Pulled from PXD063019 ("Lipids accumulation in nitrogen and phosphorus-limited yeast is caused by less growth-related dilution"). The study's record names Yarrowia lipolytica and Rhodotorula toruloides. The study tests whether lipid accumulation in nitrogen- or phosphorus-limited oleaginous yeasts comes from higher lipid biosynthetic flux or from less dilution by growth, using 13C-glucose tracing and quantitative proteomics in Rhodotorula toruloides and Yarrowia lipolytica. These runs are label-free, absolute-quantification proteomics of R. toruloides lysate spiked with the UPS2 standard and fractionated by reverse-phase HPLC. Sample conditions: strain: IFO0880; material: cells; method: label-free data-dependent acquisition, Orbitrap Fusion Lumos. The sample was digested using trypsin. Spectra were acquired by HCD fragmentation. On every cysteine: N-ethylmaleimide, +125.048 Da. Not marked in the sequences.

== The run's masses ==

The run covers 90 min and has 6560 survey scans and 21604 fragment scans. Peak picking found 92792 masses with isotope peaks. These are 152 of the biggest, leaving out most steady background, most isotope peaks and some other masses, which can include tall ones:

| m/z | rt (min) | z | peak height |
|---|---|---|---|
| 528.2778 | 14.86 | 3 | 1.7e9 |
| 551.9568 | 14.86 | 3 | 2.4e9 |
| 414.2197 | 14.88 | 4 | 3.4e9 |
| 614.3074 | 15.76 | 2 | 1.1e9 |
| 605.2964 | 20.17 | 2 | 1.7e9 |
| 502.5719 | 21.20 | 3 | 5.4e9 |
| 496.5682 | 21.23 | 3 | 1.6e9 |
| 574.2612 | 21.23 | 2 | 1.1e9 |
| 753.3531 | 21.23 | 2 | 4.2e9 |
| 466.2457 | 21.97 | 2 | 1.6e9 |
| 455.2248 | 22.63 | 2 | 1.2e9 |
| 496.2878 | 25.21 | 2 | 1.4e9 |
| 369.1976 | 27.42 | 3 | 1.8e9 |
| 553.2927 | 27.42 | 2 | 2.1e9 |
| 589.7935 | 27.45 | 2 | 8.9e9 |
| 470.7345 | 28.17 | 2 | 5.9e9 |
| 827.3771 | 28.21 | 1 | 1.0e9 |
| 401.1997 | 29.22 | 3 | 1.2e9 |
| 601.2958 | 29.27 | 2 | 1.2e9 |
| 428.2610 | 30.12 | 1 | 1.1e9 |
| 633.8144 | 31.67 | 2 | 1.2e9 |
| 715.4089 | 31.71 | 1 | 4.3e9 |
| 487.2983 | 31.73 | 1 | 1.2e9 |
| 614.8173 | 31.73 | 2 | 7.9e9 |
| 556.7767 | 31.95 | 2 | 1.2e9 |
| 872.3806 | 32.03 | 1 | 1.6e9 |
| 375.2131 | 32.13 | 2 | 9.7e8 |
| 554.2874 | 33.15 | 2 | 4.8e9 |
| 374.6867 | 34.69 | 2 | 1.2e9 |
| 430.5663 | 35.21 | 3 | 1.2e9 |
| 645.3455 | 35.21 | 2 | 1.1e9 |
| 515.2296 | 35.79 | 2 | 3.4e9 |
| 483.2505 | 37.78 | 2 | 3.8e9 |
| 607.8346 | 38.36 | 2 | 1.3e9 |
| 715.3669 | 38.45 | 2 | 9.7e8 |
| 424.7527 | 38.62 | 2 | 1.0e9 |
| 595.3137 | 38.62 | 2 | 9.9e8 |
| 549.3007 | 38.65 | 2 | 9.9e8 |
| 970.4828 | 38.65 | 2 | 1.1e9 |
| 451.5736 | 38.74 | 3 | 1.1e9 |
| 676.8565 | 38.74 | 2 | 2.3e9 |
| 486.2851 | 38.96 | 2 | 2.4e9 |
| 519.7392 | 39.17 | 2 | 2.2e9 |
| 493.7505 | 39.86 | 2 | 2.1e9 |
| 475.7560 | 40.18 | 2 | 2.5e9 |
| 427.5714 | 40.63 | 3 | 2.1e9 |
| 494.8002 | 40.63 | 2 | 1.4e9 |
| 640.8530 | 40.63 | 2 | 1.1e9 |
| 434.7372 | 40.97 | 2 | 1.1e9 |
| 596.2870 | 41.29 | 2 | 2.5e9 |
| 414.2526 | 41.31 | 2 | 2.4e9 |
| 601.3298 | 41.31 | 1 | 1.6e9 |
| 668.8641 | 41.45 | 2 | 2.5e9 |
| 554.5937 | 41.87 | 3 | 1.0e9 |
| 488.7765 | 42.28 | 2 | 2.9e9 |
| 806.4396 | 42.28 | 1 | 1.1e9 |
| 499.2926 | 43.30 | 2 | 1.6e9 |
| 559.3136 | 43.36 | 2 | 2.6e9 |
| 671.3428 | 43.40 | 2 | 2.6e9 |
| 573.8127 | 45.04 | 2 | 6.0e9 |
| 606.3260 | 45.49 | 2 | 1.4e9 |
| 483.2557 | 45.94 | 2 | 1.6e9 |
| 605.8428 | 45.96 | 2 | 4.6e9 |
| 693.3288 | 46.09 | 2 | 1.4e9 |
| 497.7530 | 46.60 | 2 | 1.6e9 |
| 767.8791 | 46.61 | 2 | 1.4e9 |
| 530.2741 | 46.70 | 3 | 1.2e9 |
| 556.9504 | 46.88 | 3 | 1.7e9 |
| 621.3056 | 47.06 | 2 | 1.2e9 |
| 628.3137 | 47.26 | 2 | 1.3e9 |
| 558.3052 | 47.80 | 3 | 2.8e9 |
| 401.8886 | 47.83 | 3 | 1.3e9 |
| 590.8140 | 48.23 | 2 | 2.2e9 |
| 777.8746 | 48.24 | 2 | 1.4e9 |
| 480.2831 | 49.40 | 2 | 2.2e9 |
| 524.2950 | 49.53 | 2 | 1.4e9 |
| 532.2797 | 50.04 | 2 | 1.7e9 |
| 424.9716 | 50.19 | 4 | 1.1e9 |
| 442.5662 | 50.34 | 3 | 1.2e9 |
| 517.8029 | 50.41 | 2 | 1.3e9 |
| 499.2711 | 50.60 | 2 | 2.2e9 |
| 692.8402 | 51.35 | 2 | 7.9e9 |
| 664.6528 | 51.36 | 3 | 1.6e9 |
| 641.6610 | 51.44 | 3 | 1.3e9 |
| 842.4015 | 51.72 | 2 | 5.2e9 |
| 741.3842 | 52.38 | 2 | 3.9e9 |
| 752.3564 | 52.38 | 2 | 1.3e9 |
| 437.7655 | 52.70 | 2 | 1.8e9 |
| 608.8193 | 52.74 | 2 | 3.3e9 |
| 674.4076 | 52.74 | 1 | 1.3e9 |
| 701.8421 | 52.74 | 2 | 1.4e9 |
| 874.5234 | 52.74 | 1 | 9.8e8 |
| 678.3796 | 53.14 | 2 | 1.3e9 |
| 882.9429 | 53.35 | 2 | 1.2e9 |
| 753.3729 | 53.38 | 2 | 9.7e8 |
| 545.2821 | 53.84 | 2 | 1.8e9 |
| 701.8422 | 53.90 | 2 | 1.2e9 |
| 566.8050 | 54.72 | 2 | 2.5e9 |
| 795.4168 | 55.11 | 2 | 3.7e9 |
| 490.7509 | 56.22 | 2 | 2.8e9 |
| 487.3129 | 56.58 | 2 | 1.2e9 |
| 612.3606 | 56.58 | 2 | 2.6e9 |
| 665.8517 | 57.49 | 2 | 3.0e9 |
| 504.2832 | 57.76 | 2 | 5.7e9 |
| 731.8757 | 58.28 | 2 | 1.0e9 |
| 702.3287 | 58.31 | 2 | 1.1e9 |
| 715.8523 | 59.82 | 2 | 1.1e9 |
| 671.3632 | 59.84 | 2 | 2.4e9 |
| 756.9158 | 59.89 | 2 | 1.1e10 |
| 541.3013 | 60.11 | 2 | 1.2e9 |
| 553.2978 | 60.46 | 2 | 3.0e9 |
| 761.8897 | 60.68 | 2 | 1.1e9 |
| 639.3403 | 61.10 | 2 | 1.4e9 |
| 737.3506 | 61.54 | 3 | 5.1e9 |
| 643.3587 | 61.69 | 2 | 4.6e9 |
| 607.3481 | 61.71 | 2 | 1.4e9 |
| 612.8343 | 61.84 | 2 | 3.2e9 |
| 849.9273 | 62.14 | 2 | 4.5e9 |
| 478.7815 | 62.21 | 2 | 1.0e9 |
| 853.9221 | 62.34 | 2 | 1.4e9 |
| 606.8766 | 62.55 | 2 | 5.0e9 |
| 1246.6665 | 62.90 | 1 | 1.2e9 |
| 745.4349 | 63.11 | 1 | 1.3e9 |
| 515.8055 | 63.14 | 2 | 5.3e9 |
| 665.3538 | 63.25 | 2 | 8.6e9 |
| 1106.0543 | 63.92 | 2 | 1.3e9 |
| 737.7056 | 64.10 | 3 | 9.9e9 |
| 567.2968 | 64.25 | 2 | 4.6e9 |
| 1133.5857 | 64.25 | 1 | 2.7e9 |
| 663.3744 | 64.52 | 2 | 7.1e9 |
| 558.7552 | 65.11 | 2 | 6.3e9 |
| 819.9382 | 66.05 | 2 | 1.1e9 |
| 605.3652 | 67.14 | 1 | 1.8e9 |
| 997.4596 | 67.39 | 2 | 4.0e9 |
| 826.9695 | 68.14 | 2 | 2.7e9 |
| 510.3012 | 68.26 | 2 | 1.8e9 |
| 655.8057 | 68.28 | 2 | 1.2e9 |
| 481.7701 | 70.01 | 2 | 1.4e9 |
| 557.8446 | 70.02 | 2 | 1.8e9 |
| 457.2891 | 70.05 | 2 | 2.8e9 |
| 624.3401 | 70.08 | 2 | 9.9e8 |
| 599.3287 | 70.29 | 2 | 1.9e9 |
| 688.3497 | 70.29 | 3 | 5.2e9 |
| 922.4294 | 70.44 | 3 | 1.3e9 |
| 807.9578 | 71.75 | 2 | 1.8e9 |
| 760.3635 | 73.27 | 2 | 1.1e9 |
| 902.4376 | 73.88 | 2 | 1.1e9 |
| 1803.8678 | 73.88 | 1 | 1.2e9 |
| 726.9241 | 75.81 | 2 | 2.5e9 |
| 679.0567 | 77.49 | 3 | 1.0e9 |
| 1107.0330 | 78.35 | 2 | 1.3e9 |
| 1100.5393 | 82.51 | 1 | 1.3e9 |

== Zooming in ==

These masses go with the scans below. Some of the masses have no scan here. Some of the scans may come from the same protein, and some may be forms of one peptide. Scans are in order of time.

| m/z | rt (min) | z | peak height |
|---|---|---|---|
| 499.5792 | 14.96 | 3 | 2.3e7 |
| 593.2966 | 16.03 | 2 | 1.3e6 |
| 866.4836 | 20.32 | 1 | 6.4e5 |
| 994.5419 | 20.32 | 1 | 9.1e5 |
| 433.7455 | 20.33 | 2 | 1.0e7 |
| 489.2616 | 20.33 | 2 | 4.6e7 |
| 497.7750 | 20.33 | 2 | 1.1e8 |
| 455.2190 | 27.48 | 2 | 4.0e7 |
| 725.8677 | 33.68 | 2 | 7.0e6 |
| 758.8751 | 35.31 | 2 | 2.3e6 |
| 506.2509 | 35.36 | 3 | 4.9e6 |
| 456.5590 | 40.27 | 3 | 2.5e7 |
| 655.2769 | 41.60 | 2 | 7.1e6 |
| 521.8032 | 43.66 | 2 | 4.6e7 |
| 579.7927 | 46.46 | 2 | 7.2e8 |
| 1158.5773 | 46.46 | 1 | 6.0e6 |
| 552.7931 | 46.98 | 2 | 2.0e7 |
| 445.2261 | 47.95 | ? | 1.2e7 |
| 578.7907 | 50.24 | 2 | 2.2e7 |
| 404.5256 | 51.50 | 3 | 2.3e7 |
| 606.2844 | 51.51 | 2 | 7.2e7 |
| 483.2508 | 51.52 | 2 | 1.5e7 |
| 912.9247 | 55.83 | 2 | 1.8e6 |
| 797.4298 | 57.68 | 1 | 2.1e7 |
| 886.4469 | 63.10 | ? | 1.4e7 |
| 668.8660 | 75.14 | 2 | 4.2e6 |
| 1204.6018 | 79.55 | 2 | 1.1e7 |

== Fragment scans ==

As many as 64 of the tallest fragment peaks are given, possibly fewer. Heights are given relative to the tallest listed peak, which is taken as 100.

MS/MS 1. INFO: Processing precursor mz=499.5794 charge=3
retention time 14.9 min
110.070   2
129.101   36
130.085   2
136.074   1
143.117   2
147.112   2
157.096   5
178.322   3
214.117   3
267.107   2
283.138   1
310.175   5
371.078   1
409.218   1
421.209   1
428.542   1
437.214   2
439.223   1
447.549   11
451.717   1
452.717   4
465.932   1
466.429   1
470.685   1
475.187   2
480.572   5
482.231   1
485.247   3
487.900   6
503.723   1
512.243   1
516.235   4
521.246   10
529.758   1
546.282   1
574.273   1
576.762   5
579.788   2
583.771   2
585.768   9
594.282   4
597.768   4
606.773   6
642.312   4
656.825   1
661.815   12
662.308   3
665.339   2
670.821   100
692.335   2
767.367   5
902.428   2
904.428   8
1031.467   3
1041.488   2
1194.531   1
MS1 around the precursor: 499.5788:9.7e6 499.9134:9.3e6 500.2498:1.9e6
Putative IDs: {"GVGLEHHGRDEYK": "very strong"}
Assigned peaks: imm. H 110.07, a2 129.10, y1-NH3 130.09, imm. Y 136.07, y1 147.11, b2 157.10, b3 214.12, internal EH 267.11, y2 310.18, y3-H2O 421.21, y10+++ 428.54, internal GLEH 437.21, y3 439.22, y11+++ 447.55, y7++ 452.72, y12+++ 480.57, y8-H2O++ 512.24, y8++ 521.25, b10++ 529.76, y9-H2O++ 576.76, y9++ 585.77, b11++ 594.28, y10++ 642.31, y11-H2O++ 661.82, y11-NH3++ 662.31, y11++ 670.82, y5-H2O 692.34, y6 767.37, y7 904.43, y8 1041.49

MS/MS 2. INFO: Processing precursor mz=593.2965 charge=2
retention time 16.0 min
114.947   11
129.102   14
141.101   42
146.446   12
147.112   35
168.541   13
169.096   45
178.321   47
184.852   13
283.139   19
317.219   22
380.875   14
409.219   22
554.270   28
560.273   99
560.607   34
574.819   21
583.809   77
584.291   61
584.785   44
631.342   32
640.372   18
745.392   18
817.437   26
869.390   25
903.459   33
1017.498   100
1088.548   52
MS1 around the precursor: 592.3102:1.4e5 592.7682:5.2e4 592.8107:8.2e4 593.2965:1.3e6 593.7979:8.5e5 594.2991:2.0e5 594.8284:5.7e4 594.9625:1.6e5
Putative IDs: {"PANGTNGAADAVK": "very strong"}
Assigned peaks: y1-H2O 129.10, a2 141.10, y1 147.11, b2 169.10, b3 283.14, y3 317.22, precursor-H2O++ 584.29, precursor-NH3++ 584.79, y7 631.34, y8 745.39, b10 869.39, y10 903.46, y11 1017.50, y12 1088.55

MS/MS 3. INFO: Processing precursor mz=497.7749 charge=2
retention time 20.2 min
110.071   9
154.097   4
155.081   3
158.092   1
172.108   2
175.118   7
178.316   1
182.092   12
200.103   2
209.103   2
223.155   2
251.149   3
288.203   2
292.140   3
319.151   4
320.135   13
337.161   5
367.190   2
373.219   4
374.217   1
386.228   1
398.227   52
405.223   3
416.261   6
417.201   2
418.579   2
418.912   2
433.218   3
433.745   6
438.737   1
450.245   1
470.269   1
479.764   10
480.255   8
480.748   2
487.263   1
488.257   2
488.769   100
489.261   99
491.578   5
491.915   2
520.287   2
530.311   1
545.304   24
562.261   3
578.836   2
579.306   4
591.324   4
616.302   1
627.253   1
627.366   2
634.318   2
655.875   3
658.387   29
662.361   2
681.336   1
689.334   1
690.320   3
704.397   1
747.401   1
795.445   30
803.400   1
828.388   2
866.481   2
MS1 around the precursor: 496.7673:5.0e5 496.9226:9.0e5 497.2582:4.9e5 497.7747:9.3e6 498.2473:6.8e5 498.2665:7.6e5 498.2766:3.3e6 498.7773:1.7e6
Putative IDs: {"QAHLEQIR": "very strong"}
Assigned peaks: imm. H 110.07, y1-NH3 158.09, a2 172.11, y1 175.12, b2-H2O 182.09, b2 200.10, internal AH 209.10, internal HL-CO 223.16, internal HL 251.15, y2 288.20, b3-H2O 319.15, b3-NH3 320.14, b3 337.16, y6++ 398.23, y3 416.26, b4-NH3 433.22, y7++ 433.75, b4 450.25, precursor-H2O++ 488.77, precursor-NH3++ 489.26, y4 545.30, b5-NH3 562.26, y5 658.39, b6-H2O 689.33, b6-NH3 690.32, y6 795.45, b7-NH3 803.40, y7 866.48

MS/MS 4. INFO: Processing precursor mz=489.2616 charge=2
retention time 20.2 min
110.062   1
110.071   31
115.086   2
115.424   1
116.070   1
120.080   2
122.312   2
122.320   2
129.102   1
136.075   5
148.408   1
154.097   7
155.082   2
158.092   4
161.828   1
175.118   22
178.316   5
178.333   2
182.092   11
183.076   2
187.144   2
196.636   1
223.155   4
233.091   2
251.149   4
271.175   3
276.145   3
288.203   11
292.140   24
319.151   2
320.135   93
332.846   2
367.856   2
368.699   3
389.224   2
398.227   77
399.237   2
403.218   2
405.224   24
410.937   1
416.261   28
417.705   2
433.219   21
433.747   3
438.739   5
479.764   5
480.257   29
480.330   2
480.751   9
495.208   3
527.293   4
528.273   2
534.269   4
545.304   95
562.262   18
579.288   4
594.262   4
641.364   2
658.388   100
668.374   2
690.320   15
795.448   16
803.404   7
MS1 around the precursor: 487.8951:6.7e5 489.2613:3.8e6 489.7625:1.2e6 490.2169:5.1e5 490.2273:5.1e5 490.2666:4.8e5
Relative to scan 3, the neutral mass is about 17.03 Da lighter. Shared peaks include scan 3's y1, y2, y3, y4, y5, y6, y6++ and y7++. Shifted by that mass: scan 3's b2 to 183.08, b3 to 320.14, b4 to 433.22.
Putative IDs: {"(-17.03)-QAHLEQIR": "very strong"}
Assigned peaks: imm. H 110.07, a2 155.08, y1-NH3 158.09, y1 175.12, b2 183.08, internal HL-CO 223.16, internal HL 251.15, y2-NH3 271.18, y2 288.20, a3 292.14, b3 320.14, y6-H2O++ 389.22, y6++ 398.23, y3-NH3 399.24, a4 405.22, y3 416.26, b4 433.22, y7++ 433.75, precursor-H2O++ 480.26, precursor-NH3++ 480.75, y4-H2O 527.29, y4-NH3 528.27, a5 534.27, y4 545.30, b5 562.26, y5-NH3 641.36, y5 658.39, b6 690.32, y6 795.45, b7 803.40

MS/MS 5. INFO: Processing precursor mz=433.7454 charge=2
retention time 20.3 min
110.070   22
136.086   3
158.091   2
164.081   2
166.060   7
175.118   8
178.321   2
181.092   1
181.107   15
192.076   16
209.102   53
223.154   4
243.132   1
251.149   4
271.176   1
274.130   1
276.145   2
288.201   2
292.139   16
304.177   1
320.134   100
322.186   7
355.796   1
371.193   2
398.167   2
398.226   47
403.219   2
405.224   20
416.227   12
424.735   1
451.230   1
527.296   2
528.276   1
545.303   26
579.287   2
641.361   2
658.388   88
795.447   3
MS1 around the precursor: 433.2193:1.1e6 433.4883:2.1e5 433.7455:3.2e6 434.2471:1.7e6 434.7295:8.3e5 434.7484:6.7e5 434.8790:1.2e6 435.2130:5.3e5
Relative to scan 3, this peptide measures about 128.06 Da lighter. The two peak together, so the shorter may have broken off the longer in the ion source. Shared peaks include scan 3's y1, y2, y4, y5, y6 and y6++. Moved by the same mass: that scan's b3 to 209.10 (b2 here), b4 to 322.19 (b3 here).
Putative IDs: {"AHLEQIR": "very strong"}
Assigned peaks: imm. H 110.07, y1-NH3 158.09, y1 175.12, a2 181.11, b2 209.10, internal HL-CO 223.15, internal LE 243.13, internal HL 251.15, y2-NH3 271.18, y2 288.20, b3-H2O 304.18, b3 322.19, internal LEQ 371.19, y6++ 398.23, precursor-H2O++ 424.74, b4 451.23, y4-H2O 527.30, y4-NH3 528.28, y4 545.30, b5 579.29, y5-NH3 641.36, y5 658.39, y6 795.45

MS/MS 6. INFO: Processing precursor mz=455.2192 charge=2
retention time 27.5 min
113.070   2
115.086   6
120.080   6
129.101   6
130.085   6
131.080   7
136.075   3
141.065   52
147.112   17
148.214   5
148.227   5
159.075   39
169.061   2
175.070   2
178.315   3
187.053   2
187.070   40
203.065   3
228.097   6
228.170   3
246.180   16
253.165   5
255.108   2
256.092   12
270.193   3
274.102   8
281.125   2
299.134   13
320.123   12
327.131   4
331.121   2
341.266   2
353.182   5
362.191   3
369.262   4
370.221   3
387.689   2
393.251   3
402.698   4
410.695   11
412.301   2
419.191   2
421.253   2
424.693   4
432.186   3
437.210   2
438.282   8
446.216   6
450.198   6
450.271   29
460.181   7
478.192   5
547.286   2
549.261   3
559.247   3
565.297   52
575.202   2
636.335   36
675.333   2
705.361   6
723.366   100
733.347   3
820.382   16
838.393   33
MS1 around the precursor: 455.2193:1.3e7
Putative IDs: {"ADSADGFVK": "very strong"}
Assigned peaks: imm. F 120.08, y1-H2O 129.10, y1-NH3 130.09, y1 147.11, a2 159.08, b2-H2O 169.06, internal DS-CO 175.07, b2 187.07, internal DS 203.07, y2-H2O 228.17, y2 246.18, b3-H2O 256.09, b3 274.10, internal DGF 320.12, b4-H2O 327.13, y7-H2O++ 353.18, y7++ 362.19, y3 393.25, y8-H2O++ 410.70, internal DGFV 419.19, precursor-H2O++ 446.22, y4 450.27, y5-H2O 547.29, y5 565.30, y6 636.34, y7-H2O 705.36, y7 723.37, y8-H2O 820.38, y8 838.39

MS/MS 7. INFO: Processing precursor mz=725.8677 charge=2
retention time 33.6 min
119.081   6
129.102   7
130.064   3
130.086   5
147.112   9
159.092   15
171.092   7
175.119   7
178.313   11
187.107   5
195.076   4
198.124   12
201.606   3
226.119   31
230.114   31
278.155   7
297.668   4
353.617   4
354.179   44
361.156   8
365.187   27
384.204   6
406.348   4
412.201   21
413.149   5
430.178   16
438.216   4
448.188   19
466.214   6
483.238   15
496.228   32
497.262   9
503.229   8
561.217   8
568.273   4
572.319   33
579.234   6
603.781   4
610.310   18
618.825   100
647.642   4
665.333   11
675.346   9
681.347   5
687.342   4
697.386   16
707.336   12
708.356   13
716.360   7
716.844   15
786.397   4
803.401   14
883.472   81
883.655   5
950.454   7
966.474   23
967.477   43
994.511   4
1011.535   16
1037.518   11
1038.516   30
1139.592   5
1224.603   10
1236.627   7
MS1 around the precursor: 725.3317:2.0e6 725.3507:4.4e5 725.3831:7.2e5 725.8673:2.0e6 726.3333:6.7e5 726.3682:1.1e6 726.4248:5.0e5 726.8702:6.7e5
Putative IDs: {"DVPQQPVDPTAQR": "very strong"}
Assigned peaks: y1 175.12, a2 187.11, internal PQQ 354.18, y9-H2O++ 497.26, b5 568.27, y5 572.32, y11-NH3++ 610.31, y11++ 618.83, b6 665.33, y6 687.34, y7 786.40, y8 883.47, y9-NH3 994.51, y9 1011.54, y10 1139.59, y11 1236.63

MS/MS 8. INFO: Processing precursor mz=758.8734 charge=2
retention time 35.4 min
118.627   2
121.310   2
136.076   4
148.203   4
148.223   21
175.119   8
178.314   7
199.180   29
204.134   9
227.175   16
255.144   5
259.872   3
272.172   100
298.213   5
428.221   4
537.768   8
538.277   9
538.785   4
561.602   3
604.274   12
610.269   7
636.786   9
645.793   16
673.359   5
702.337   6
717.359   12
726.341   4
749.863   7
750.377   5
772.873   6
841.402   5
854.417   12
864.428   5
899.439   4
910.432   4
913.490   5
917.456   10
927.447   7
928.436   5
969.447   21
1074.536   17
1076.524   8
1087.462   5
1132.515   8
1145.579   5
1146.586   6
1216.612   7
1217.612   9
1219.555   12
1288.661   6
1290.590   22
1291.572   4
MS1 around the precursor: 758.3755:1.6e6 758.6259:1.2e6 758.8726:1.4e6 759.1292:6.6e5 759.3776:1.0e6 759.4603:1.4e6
Putative IDs: {"LIASYN(+0.98)HLGNNDGK": "very strong"}
Assigned peaks: imm. Y 136.08, a2 199.18, y2 204.13, b2 227.18, b3 298.21, y6 604.27, y11++ 610.27, y12-H2O++ 636.79, y12++ 645.79, y13++ 702.34, y7 717.36, precursor-H2O++ 749.86, precursor-NH3++ 750.38, y8 854.42, b8 913.49, y9 969.45, y10 1132.52, y11 1219.56, y12 1290.59

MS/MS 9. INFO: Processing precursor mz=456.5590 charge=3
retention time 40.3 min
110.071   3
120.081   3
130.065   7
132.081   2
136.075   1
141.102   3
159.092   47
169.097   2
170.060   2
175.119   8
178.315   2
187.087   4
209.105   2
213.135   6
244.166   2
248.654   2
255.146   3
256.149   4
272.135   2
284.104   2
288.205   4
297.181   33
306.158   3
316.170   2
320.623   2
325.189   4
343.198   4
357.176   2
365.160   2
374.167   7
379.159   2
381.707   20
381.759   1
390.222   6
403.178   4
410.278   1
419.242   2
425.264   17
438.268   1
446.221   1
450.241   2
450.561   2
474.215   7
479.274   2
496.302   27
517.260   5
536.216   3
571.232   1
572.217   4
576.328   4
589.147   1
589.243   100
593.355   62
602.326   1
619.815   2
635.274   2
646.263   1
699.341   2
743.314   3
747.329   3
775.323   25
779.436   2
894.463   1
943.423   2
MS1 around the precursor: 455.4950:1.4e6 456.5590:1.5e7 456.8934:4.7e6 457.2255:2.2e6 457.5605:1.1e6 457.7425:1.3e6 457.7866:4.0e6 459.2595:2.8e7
Putative IDs: {"RDMADWPAHIR": "very strong"}
Assigned peaks: imm. H 110.07, internal PA-CO 141.10, imm. W 159.09, internal PA 169.10, y1 175.12, internal AH 209.11, y3++ 213.14, y4++ 248.65, b2 272.14, y2 288.21, y5++ 297.18, internal PAH 306.16, b6-H2O++ 379.16, y6-NH3++ 381.71, y6++ 390.22, b3 403.18, internal PAHI 419.24, y3 425.26, a4 446.22, precursor-H2O+++ 450.56, b4 474.22, y4-NH3 479.27, y4 496.30, b5-H2O 571.23, b5-NH3 572.22, y5-NH3 576.33, b5 589.24, y5 593.36, a6 747.33, b6 775.32, y6 779.44, y7 894.46

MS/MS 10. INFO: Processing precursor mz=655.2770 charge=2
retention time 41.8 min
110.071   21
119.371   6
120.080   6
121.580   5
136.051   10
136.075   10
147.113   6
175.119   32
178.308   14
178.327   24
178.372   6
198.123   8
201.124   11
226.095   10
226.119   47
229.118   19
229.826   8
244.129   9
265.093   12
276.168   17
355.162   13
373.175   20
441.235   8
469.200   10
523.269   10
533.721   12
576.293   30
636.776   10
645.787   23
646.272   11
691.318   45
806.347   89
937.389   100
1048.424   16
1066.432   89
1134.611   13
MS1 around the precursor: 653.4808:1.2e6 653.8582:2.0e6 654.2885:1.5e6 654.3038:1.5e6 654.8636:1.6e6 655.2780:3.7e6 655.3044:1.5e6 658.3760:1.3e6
Putative IDs: {"GSVEMDDGGWTR": "very strong"}
Assigned peaks: y1 175.12, internal VE-CO 201.12, b3-H2O 226.12, internal VE 229.12, b3 244.13, y2 276.17, b4-H2O 355.16, b4 373.18, y8++ 469.20, y9++ 533.72, y5 576.29, precursor-H2O++ 646.27, y6 691.32, y7 806.35, y8 937.39, y9-H2O 1048.42, y9 1066.43

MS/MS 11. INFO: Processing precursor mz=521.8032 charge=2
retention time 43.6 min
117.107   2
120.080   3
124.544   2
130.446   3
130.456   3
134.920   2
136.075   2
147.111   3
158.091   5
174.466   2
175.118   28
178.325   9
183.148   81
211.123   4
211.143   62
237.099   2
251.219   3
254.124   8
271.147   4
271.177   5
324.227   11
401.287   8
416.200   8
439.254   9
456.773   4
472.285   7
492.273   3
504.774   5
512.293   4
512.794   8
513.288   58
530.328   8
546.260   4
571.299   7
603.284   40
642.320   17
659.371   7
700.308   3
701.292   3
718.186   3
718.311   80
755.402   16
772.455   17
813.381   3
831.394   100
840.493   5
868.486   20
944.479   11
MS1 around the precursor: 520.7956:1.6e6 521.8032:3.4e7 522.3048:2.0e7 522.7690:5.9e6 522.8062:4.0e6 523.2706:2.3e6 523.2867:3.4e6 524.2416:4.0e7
Putative IDs: {"NRLEEILR": "very strong"}
Assigned peaks: y1-NH3 158.09, y1 175.12, b2-NH3 254.12, b2 271.15, y2-NH3 271.18, y3 401.29, precursor-H2O++ 512.79, precursor-NH3++ 513.29, y4 530.33, b5 642.32, y5 659.37, b6 755.40, y6 772.46, a7 840.49, b7 868.49

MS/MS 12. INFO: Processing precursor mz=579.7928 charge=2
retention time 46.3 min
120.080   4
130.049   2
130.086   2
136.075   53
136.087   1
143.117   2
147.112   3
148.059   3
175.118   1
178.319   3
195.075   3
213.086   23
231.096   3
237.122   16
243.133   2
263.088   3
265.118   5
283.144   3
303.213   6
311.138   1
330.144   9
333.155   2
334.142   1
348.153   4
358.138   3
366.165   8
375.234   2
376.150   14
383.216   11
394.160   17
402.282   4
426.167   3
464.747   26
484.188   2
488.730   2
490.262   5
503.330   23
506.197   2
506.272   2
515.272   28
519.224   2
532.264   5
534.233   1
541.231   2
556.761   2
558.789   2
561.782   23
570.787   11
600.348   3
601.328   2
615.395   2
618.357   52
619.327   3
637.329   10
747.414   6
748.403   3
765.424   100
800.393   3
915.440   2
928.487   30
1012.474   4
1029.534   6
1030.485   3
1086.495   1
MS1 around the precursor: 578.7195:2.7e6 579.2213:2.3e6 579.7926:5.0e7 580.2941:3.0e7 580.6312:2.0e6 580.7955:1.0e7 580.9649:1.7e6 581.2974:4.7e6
Putative IDs: {"(+42.01)-STYFDTVRK": "very strong"}
Assigned peaks: imm. F 120.08, b1 130.05, y1-NH3 130.09, imm. Y 136.08, y1 147.11, b2-H2O 213.09, b2 231.10, internal TY-CO 237.12, internal TY 265.12, internal YF-CO 283.14, y2 303.21, internal YF 311.14, a3 366.17, b3-H2O 376.15, y6++ 383.22, b3 394.16, y3 402.28, internal YFD 426.17, y7++ 464.75, y4 503.33, y8++ 515.27, b4 541.23, precursor-H2O++ 570.79, y5-H2O 600.35, y5-NH3 601.33, y5 618.36, y6-H2O 747.41, y6-NH3 748.40, y6 765.42, y7 928.49, b8 1012.47, y8 1029.53

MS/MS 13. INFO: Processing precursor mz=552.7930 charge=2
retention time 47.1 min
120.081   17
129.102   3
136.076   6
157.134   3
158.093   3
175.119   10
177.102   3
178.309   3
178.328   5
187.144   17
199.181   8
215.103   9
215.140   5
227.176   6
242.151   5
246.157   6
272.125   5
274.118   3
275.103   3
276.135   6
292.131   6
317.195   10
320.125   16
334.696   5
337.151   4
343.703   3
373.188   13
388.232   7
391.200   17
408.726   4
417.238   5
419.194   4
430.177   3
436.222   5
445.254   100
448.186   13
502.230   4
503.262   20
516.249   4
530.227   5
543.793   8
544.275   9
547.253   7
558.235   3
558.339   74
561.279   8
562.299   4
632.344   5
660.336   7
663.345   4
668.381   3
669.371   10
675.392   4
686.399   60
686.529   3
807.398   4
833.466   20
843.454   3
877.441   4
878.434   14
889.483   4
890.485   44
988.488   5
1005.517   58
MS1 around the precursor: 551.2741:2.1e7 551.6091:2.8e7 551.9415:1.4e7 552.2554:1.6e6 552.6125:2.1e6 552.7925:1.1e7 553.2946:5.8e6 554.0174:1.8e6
Putative IDs: {"VDGFQLGAAAR": "very strong"}
Assigned peaks: imm. F 120.08, y1-NH3 158.09, y1 175.12, b2 215.10, internal QL 242.15, y2 246.16, b3 272.13, internal FQ 276.14, y3 317.20, internal DGF 320.13, y7++ 343.70, y4 388.23, a4 391.20, y8-NH3++ 408.73, y8++ 417.24, b4 419.19, y5 445.25, internal DGFQ 448.19, y10++ 503.26, b5-NH3 530.23, precursor-H2O++ 543.79, b5 547.25, y6 558.34, a6 632.34, b6 660.34, y7-NH3 669.37, y7 686.40, y8 833.47, y9 890.49, y10-NH3 988.49, y10 1005.52

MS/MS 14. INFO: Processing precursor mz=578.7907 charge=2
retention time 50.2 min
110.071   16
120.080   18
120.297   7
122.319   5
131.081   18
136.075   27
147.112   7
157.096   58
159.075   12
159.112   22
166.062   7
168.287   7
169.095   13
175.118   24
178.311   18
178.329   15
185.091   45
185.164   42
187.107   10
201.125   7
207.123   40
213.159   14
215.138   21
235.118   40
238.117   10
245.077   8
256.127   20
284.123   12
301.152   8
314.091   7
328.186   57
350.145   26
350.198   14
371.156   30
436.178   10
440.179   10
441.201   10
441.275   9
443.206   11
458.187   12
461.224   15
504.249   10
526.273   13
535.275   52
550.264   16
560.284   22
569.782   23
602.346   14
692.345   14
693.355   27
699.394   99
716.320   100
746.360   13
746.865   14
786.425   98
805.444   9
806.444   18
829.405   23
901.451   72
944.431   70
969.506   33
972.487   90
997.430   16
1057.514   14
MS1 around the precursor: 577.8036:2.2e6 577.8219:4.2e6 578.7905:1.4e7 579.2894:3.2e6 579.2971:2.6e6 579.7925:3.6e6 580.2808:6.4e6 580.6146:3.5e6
Putative IDs: {"SPADSPWQLR": "very strong"}
Assigned peaks: a2 157.10, internal PA 169.10, y1 175.12, b2 185.09, b3-H2O 238.12, b3 256.13, internal PAD 284.12, y5++ 350.20, b4 371.16, b5-H2O 440.18, b5 458.19, y9-H2O++ 526.27, y9++ 535.28, precursor-H2O++ 569.78, y4 602.35, y5 699.39, y6 786.43, y7 901.45, y8 972.49

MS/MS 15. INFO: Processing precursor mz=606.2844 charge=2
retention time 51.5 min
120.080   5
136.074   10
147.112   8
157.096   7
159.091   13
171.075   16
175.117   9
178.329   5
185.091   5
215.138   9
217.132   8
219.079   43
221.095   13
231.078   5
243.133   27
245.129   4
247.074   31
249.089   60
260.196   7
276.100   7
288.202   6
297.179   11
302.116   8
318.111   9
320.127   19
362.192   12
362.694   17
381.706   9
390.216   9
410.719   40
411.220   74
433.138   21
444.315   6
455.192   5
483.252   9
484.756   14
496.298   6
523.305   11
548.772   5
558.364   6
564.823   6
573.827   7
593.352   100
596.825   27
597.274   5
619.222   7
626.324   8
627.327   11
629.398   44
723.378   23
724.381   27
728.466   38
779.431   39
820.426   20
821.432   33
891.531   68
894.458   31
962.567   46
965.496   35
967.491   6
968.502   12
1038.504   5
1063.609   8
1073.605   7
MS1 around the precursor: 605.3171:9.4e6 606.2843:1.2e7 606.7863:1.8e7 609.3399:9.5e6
Compared with scan 9, the neutral mass is about 156.10 Da lighter. Shared peaks include scan 9's y1, y2, y4, y5, y5++, y6, y6++ and y7. Shifted by that mass: scan 9's b3 to 247.07 (b2 here), b4 to 318.11 (b3 here), b5 to 433.14 (b4 here), b6 to 619.22 (b5 here).
Putative IDs: {"DMADWPAHIR": "very strong"}
Assigned peaks: imm. W 159.09, y1 175.12, a2 219.08, b2 247.07, y2 288.20, y5++ 297.18, b3 318.11, y6-NH3++ 381.71, y6++ 390.22, b4 433.14, y8++ 483.25, y4 496.30, y9++ 548.77, y5 593.35, precursor-H2O++ 597.27, b5 619.22, y6 779.43, y7 894.46, y8 965.50

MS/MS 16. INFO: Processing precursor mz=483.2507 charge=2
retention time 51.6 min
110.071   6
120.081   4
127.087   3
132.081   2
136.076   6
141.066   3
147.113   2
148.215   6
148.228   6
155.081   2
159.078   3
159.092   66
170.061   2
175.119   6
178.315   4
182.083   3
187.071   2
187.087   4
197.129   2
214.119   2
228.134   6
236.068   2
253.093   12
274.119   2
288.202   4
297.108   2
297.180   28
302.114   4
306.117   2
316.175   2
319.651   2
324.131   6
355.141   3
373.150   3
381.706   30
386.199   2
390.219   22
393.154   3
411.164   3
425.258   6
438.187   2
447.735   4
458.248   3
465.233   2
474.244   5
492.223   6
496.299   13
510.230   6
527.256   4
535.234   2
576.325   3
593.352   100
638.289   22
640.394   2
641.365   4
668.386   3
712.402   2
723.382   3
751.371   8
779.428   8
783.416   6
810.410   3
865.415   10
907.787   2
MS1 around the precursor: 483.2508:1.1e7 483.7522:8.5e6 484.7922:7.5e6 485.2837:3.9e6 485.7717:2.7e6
Relative to scan 15, the neutral mass is about 246.07 Da lighter. The two peak together, so the shorter may have broken off the longer in the ion source. The peaks in common include that scan's y1, y2, y4, y5, y5++, y6 and y6++. Moved by the same mass: that scan's b4 to 187.07 (b2 here), b5 to 373.15 (b3 here).
Putative IDs: {"ADWPAHIR": "very strong"}
Assigned peaks: imm. H 110.07, a2 159.08, imm. W 159.09, y1 175.12, b2 187.07, internal DW-CO 274.12, y2 288.20, y5++ 297.18, internal DW 302.11, b3-H2O 355.14, b3 373.15, y6-NH3++ 381.71, y6++ 390.22, y3 425.26, y7++ 447.74, precursor-H2O++ 474.24, y4 496.30, y5-NH3 576.33, y5 593.35, y6 779.43

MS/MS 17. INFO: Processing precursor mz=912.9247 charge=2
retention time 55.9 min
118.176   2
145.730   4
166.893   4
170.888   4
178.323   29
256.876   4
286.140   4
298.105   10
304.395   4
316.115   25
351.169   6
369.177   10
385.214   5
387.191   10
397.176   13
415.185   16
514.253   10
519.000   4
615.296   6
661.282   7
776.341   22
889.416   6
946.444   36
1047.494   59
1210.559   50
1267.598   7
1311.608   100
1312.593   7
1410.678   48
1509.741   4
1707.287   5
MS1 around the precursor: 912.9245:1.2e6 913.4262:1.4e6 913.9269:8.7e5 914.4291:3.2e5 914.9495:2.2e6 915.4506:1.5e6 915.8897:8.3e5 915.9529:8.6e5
Putative IDs: {"EGEVVTYTGISQSACR": "very strong"}
Assigned peaks: internal GEV 286.14, b3-H2O 298.11, b3 316.12, a4 387.19, b4-H2O 397.18, b4 415.19, b5 514.25, b6 615.30, y6 776.34, y7 889.42, y8 946.44, y9 1047.49, y10 1210.56, y11 1311.61, y12 1410.68, y13 1509.74

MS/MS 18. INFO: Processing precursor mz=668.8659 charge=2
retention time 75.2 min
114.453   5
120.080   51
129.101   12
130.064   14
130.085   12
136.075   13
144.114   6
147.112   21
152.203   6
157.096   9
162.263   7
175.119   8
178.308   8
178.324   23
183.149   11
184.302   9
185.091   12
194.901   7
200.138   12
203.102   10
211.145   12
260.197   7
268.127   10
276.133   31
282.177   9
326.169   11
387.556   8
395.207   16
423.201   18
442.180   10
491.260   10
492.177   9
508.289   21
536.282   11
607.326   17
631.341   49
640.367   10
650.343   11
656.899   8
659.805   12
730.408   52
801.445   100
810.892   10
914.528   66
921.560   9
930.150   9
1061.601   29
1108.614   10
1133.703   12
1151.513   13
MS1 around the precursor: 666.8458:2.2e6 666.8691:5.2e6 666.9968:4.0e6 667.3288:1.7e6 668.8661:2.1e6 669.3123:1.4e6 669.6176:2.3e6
Putative IDs: {"AGFFLAVGNEAIK": "very strong"}
Assigned peaks: imm. F 120.08, y1-H2O 129.10, y1-NH3 130.09, y1 147.11, internal VG 157.10, y2 260.20, b3 276.13, a4 395.21, b4 423.20, a5 508.29, b5 536.28, b6 607.33, y6 631.34, y7 730.41, y8 801.45, y9 914.53, y10 1061.60

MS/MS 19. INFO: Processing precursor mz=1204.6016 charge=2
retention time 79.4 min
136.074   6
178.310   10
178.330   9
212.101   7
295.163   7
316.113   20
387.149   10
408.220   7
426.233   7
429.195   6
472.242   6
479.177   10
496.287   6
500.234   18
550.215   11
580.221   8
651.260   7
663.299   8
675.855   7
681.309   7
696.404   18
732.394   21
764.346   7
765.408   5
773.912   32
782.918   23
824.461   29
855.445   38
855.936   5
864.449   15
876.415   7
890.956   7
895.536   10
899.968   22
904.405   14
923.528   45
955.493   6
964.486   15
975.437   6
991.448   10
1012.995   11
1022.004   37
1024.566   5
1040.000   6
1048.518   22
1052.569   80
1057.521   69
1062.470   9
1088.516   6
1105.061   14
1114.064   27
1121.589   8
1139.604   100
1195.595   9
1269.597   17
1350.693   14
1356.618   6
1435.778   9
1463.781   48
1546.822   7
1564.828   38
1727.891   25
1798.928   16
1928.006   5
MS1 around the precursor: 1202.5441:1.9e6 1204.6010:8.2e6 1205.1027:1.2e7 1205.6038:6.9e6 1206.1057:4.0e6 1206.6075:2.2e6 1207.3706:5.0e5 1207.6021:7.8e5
Putative IDs: {"RPLESIQVESPNLTYAEDALY": "very strong"}
Assigned peaks: imm. Y 136.07, internal PN 212.10, y2 295.16, internal AED 316.11, internal AEDA 387.15, internal PNLT 426.23, internal EDAL 429.20, internal YAED 479.18, b4 496.29, y6-H2O 663.30, b12++ 675.86, y6 681.31, b6 696.40, b13++ 732.39, b14-H2O++ 773.91, b14++ 782.92, b7 824.46, b15-H2O++ 855.45, b15-NH3++ 855.94, b15++ 864.45, b16-H2O++ 890.96, a8 895.54, b16++ 899.97, b8 923.53, b17-H2O++ 955.49, b17++ 964.49, b18-H2O++ 1013.00, b18++ 1022.00, b19-H2O++ 1048.52, b9 1052.57, b19++ 1057.52, b20-H2O++ 1105.06, b20++ 1114.06, b10-H2O 1121.59, b10 1139.60, precursor-H2O++ 1195.60, y11 1269.60, b12 1350.69, y12 1356.62, a13 1435.78, b13 1463.78, b14-H2O 1546.82, b14 1564.83, b15 1727.89, b16 1798.93

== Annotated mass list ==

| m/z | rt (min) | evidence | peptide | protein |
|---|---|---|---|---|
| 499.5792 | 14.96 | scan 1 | GVGLEHHGRDEYK | DNA-directed RNA polymerase subunit (A0A2T0AIQ4) |
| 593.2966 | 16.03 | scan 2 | PANGTNGAADAVK | SART-1 protein (A0A0K3CVB0) |
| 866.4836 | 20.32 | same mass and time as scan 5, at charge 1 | AHLEQIR | Inositol-3-phosphate synthase (A0A0K3CS79) |
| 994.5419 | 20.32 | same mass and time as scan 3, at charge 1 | QAHLEQIR | Inositol-3-phosphate synthase (A0A0K3CS79) |
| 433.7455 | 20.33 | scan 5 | AHLEQIR | Inositol-3-phosphate synthase (A0A0K3CS79) |
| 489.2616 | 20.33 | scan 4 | (-17.03)-QAHLEQIR | Inositol-3-phosphate synthase (A0A0K3CS79) |
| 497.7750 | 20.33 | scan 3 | QAHLEQIR | Inositol-3-phosphate synthase (A0A0K3CS79) |
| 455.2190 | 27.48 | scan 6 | ADSADGFVK | Inositol-3-phosphate synthase (A0A0K3CS79) |
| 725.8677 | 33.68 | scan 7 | DVPQQPVDPTAQR | Inositol-3-phosphate synthase (A0A0K3CS79) |
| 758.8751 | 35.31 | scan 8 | LIASYN(+0.98)HLGNNDGK | Inositol-3-phosphate synthase (A0A0K3CS79) |
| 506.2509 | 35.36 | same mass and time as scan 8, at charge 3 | LIASYN(+0.98)HLGNNDGK | Inositol-3-phosphate synthase (A0A0K3CS79) |
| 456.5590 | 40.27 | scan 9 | RDMADWPAHIR | DNA-directed RNA polymerase subunit (A0A2T0AIQ4) |
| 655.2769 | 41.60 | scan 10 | GSVEMDDGGWTR | Inositol phosphophingolipids phospholipase C (A0A2T0A507) |
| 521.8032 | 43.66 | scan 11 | NRLEEILR | DNA-directed RNA polymerase subunit (A0A2T0AIQ4) |
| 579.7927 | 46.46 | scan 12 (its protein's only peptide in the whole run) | (+42.01)-STYFDTVRK | Glycolipid transfer protein domain-containing protein (A0A2T0ABY6) (rests on one peptide) |
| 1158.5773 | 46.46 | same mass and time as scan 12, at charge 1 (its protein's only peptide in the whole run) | (+42.01)-STYFDTVRK | Glycolipid transfer protein domain-containing protein (A0A2T0ABY6) (rests on one peptide) |
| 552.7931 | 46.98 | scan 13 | VDGFQLGAAAR | SART-1 protein (A0A0K3CVB0) |
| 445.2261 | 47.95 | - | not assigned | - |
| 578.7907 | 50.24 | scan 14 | SPADSPWQLR | Inositol phosphophingolipids phospholipase C (A0A2T0A507) |
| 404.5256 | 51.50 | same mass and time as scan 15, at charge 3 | DMADWPAHIR | DNA-directed RNA polymerase subunit (A0A2T0AIQ4) |
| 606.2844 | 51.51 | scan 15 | DMADWPAHIR | DNA-directed RNA polymerase subunit (A0A2T0AIQ4) |
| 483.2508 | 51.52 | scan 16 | ADWPAHIR | DNA-directed RNA polymerase subunit (A0A2T0AIQ4) |
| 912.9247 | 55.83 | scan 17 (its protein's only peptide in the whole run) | EGEVVTYTGISQSACR | Cyclin-dependent kinase 8 (A0A061AN61) (rests on one peptide) |
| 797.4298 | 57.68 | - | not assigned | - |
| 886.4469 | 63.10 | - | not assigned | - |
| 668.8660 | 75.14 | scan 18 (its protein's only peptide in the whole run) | AGFFLAVGNEAIK | Lipoyl synthase, mitochondrial (A0A0K3CDC3) (rests on one peptide) |
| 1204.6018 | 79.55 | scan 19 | RPLESIQVESPNLTYAEDALY | Inositol-3-phosphate synthase (A0A0K3CS79) |

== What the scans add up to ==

- Scans 1, 9, 11, 15 and 16: 5 peptides of DNA-directed RNA polymerase subunit (AAT19DRAFT_8942, A0A2T0AIQ4). These scans cover residues 203-215, 969-976 and 1244-1254 of its 1782 residues.
- Scans 2 and 13: 2 peptides of SART-1 protein (FGENESH: predicted gene_16.133, A0A0K3CVB0). These scans cover residues 272-282 and 411-423 of its 893 residues.
- Scans 3, 4, 5, 6, 7, 8 and 19: 6 peptides of Inositol-3-phosphate synthase (FGENESH: predicted gene_12.62, A0A0K3CS79). These scans cover residues 41-74, 259-266, 387-400 and 438-446 of its 588 residues.
- Scans 10 and 14: 2 peptides of Inositol phosphophingolipids phospholipase C (AAT19DRAFT_15857, A0A2T0A507). These scans cover residues 296-305 and 455-466 of its 466 residues.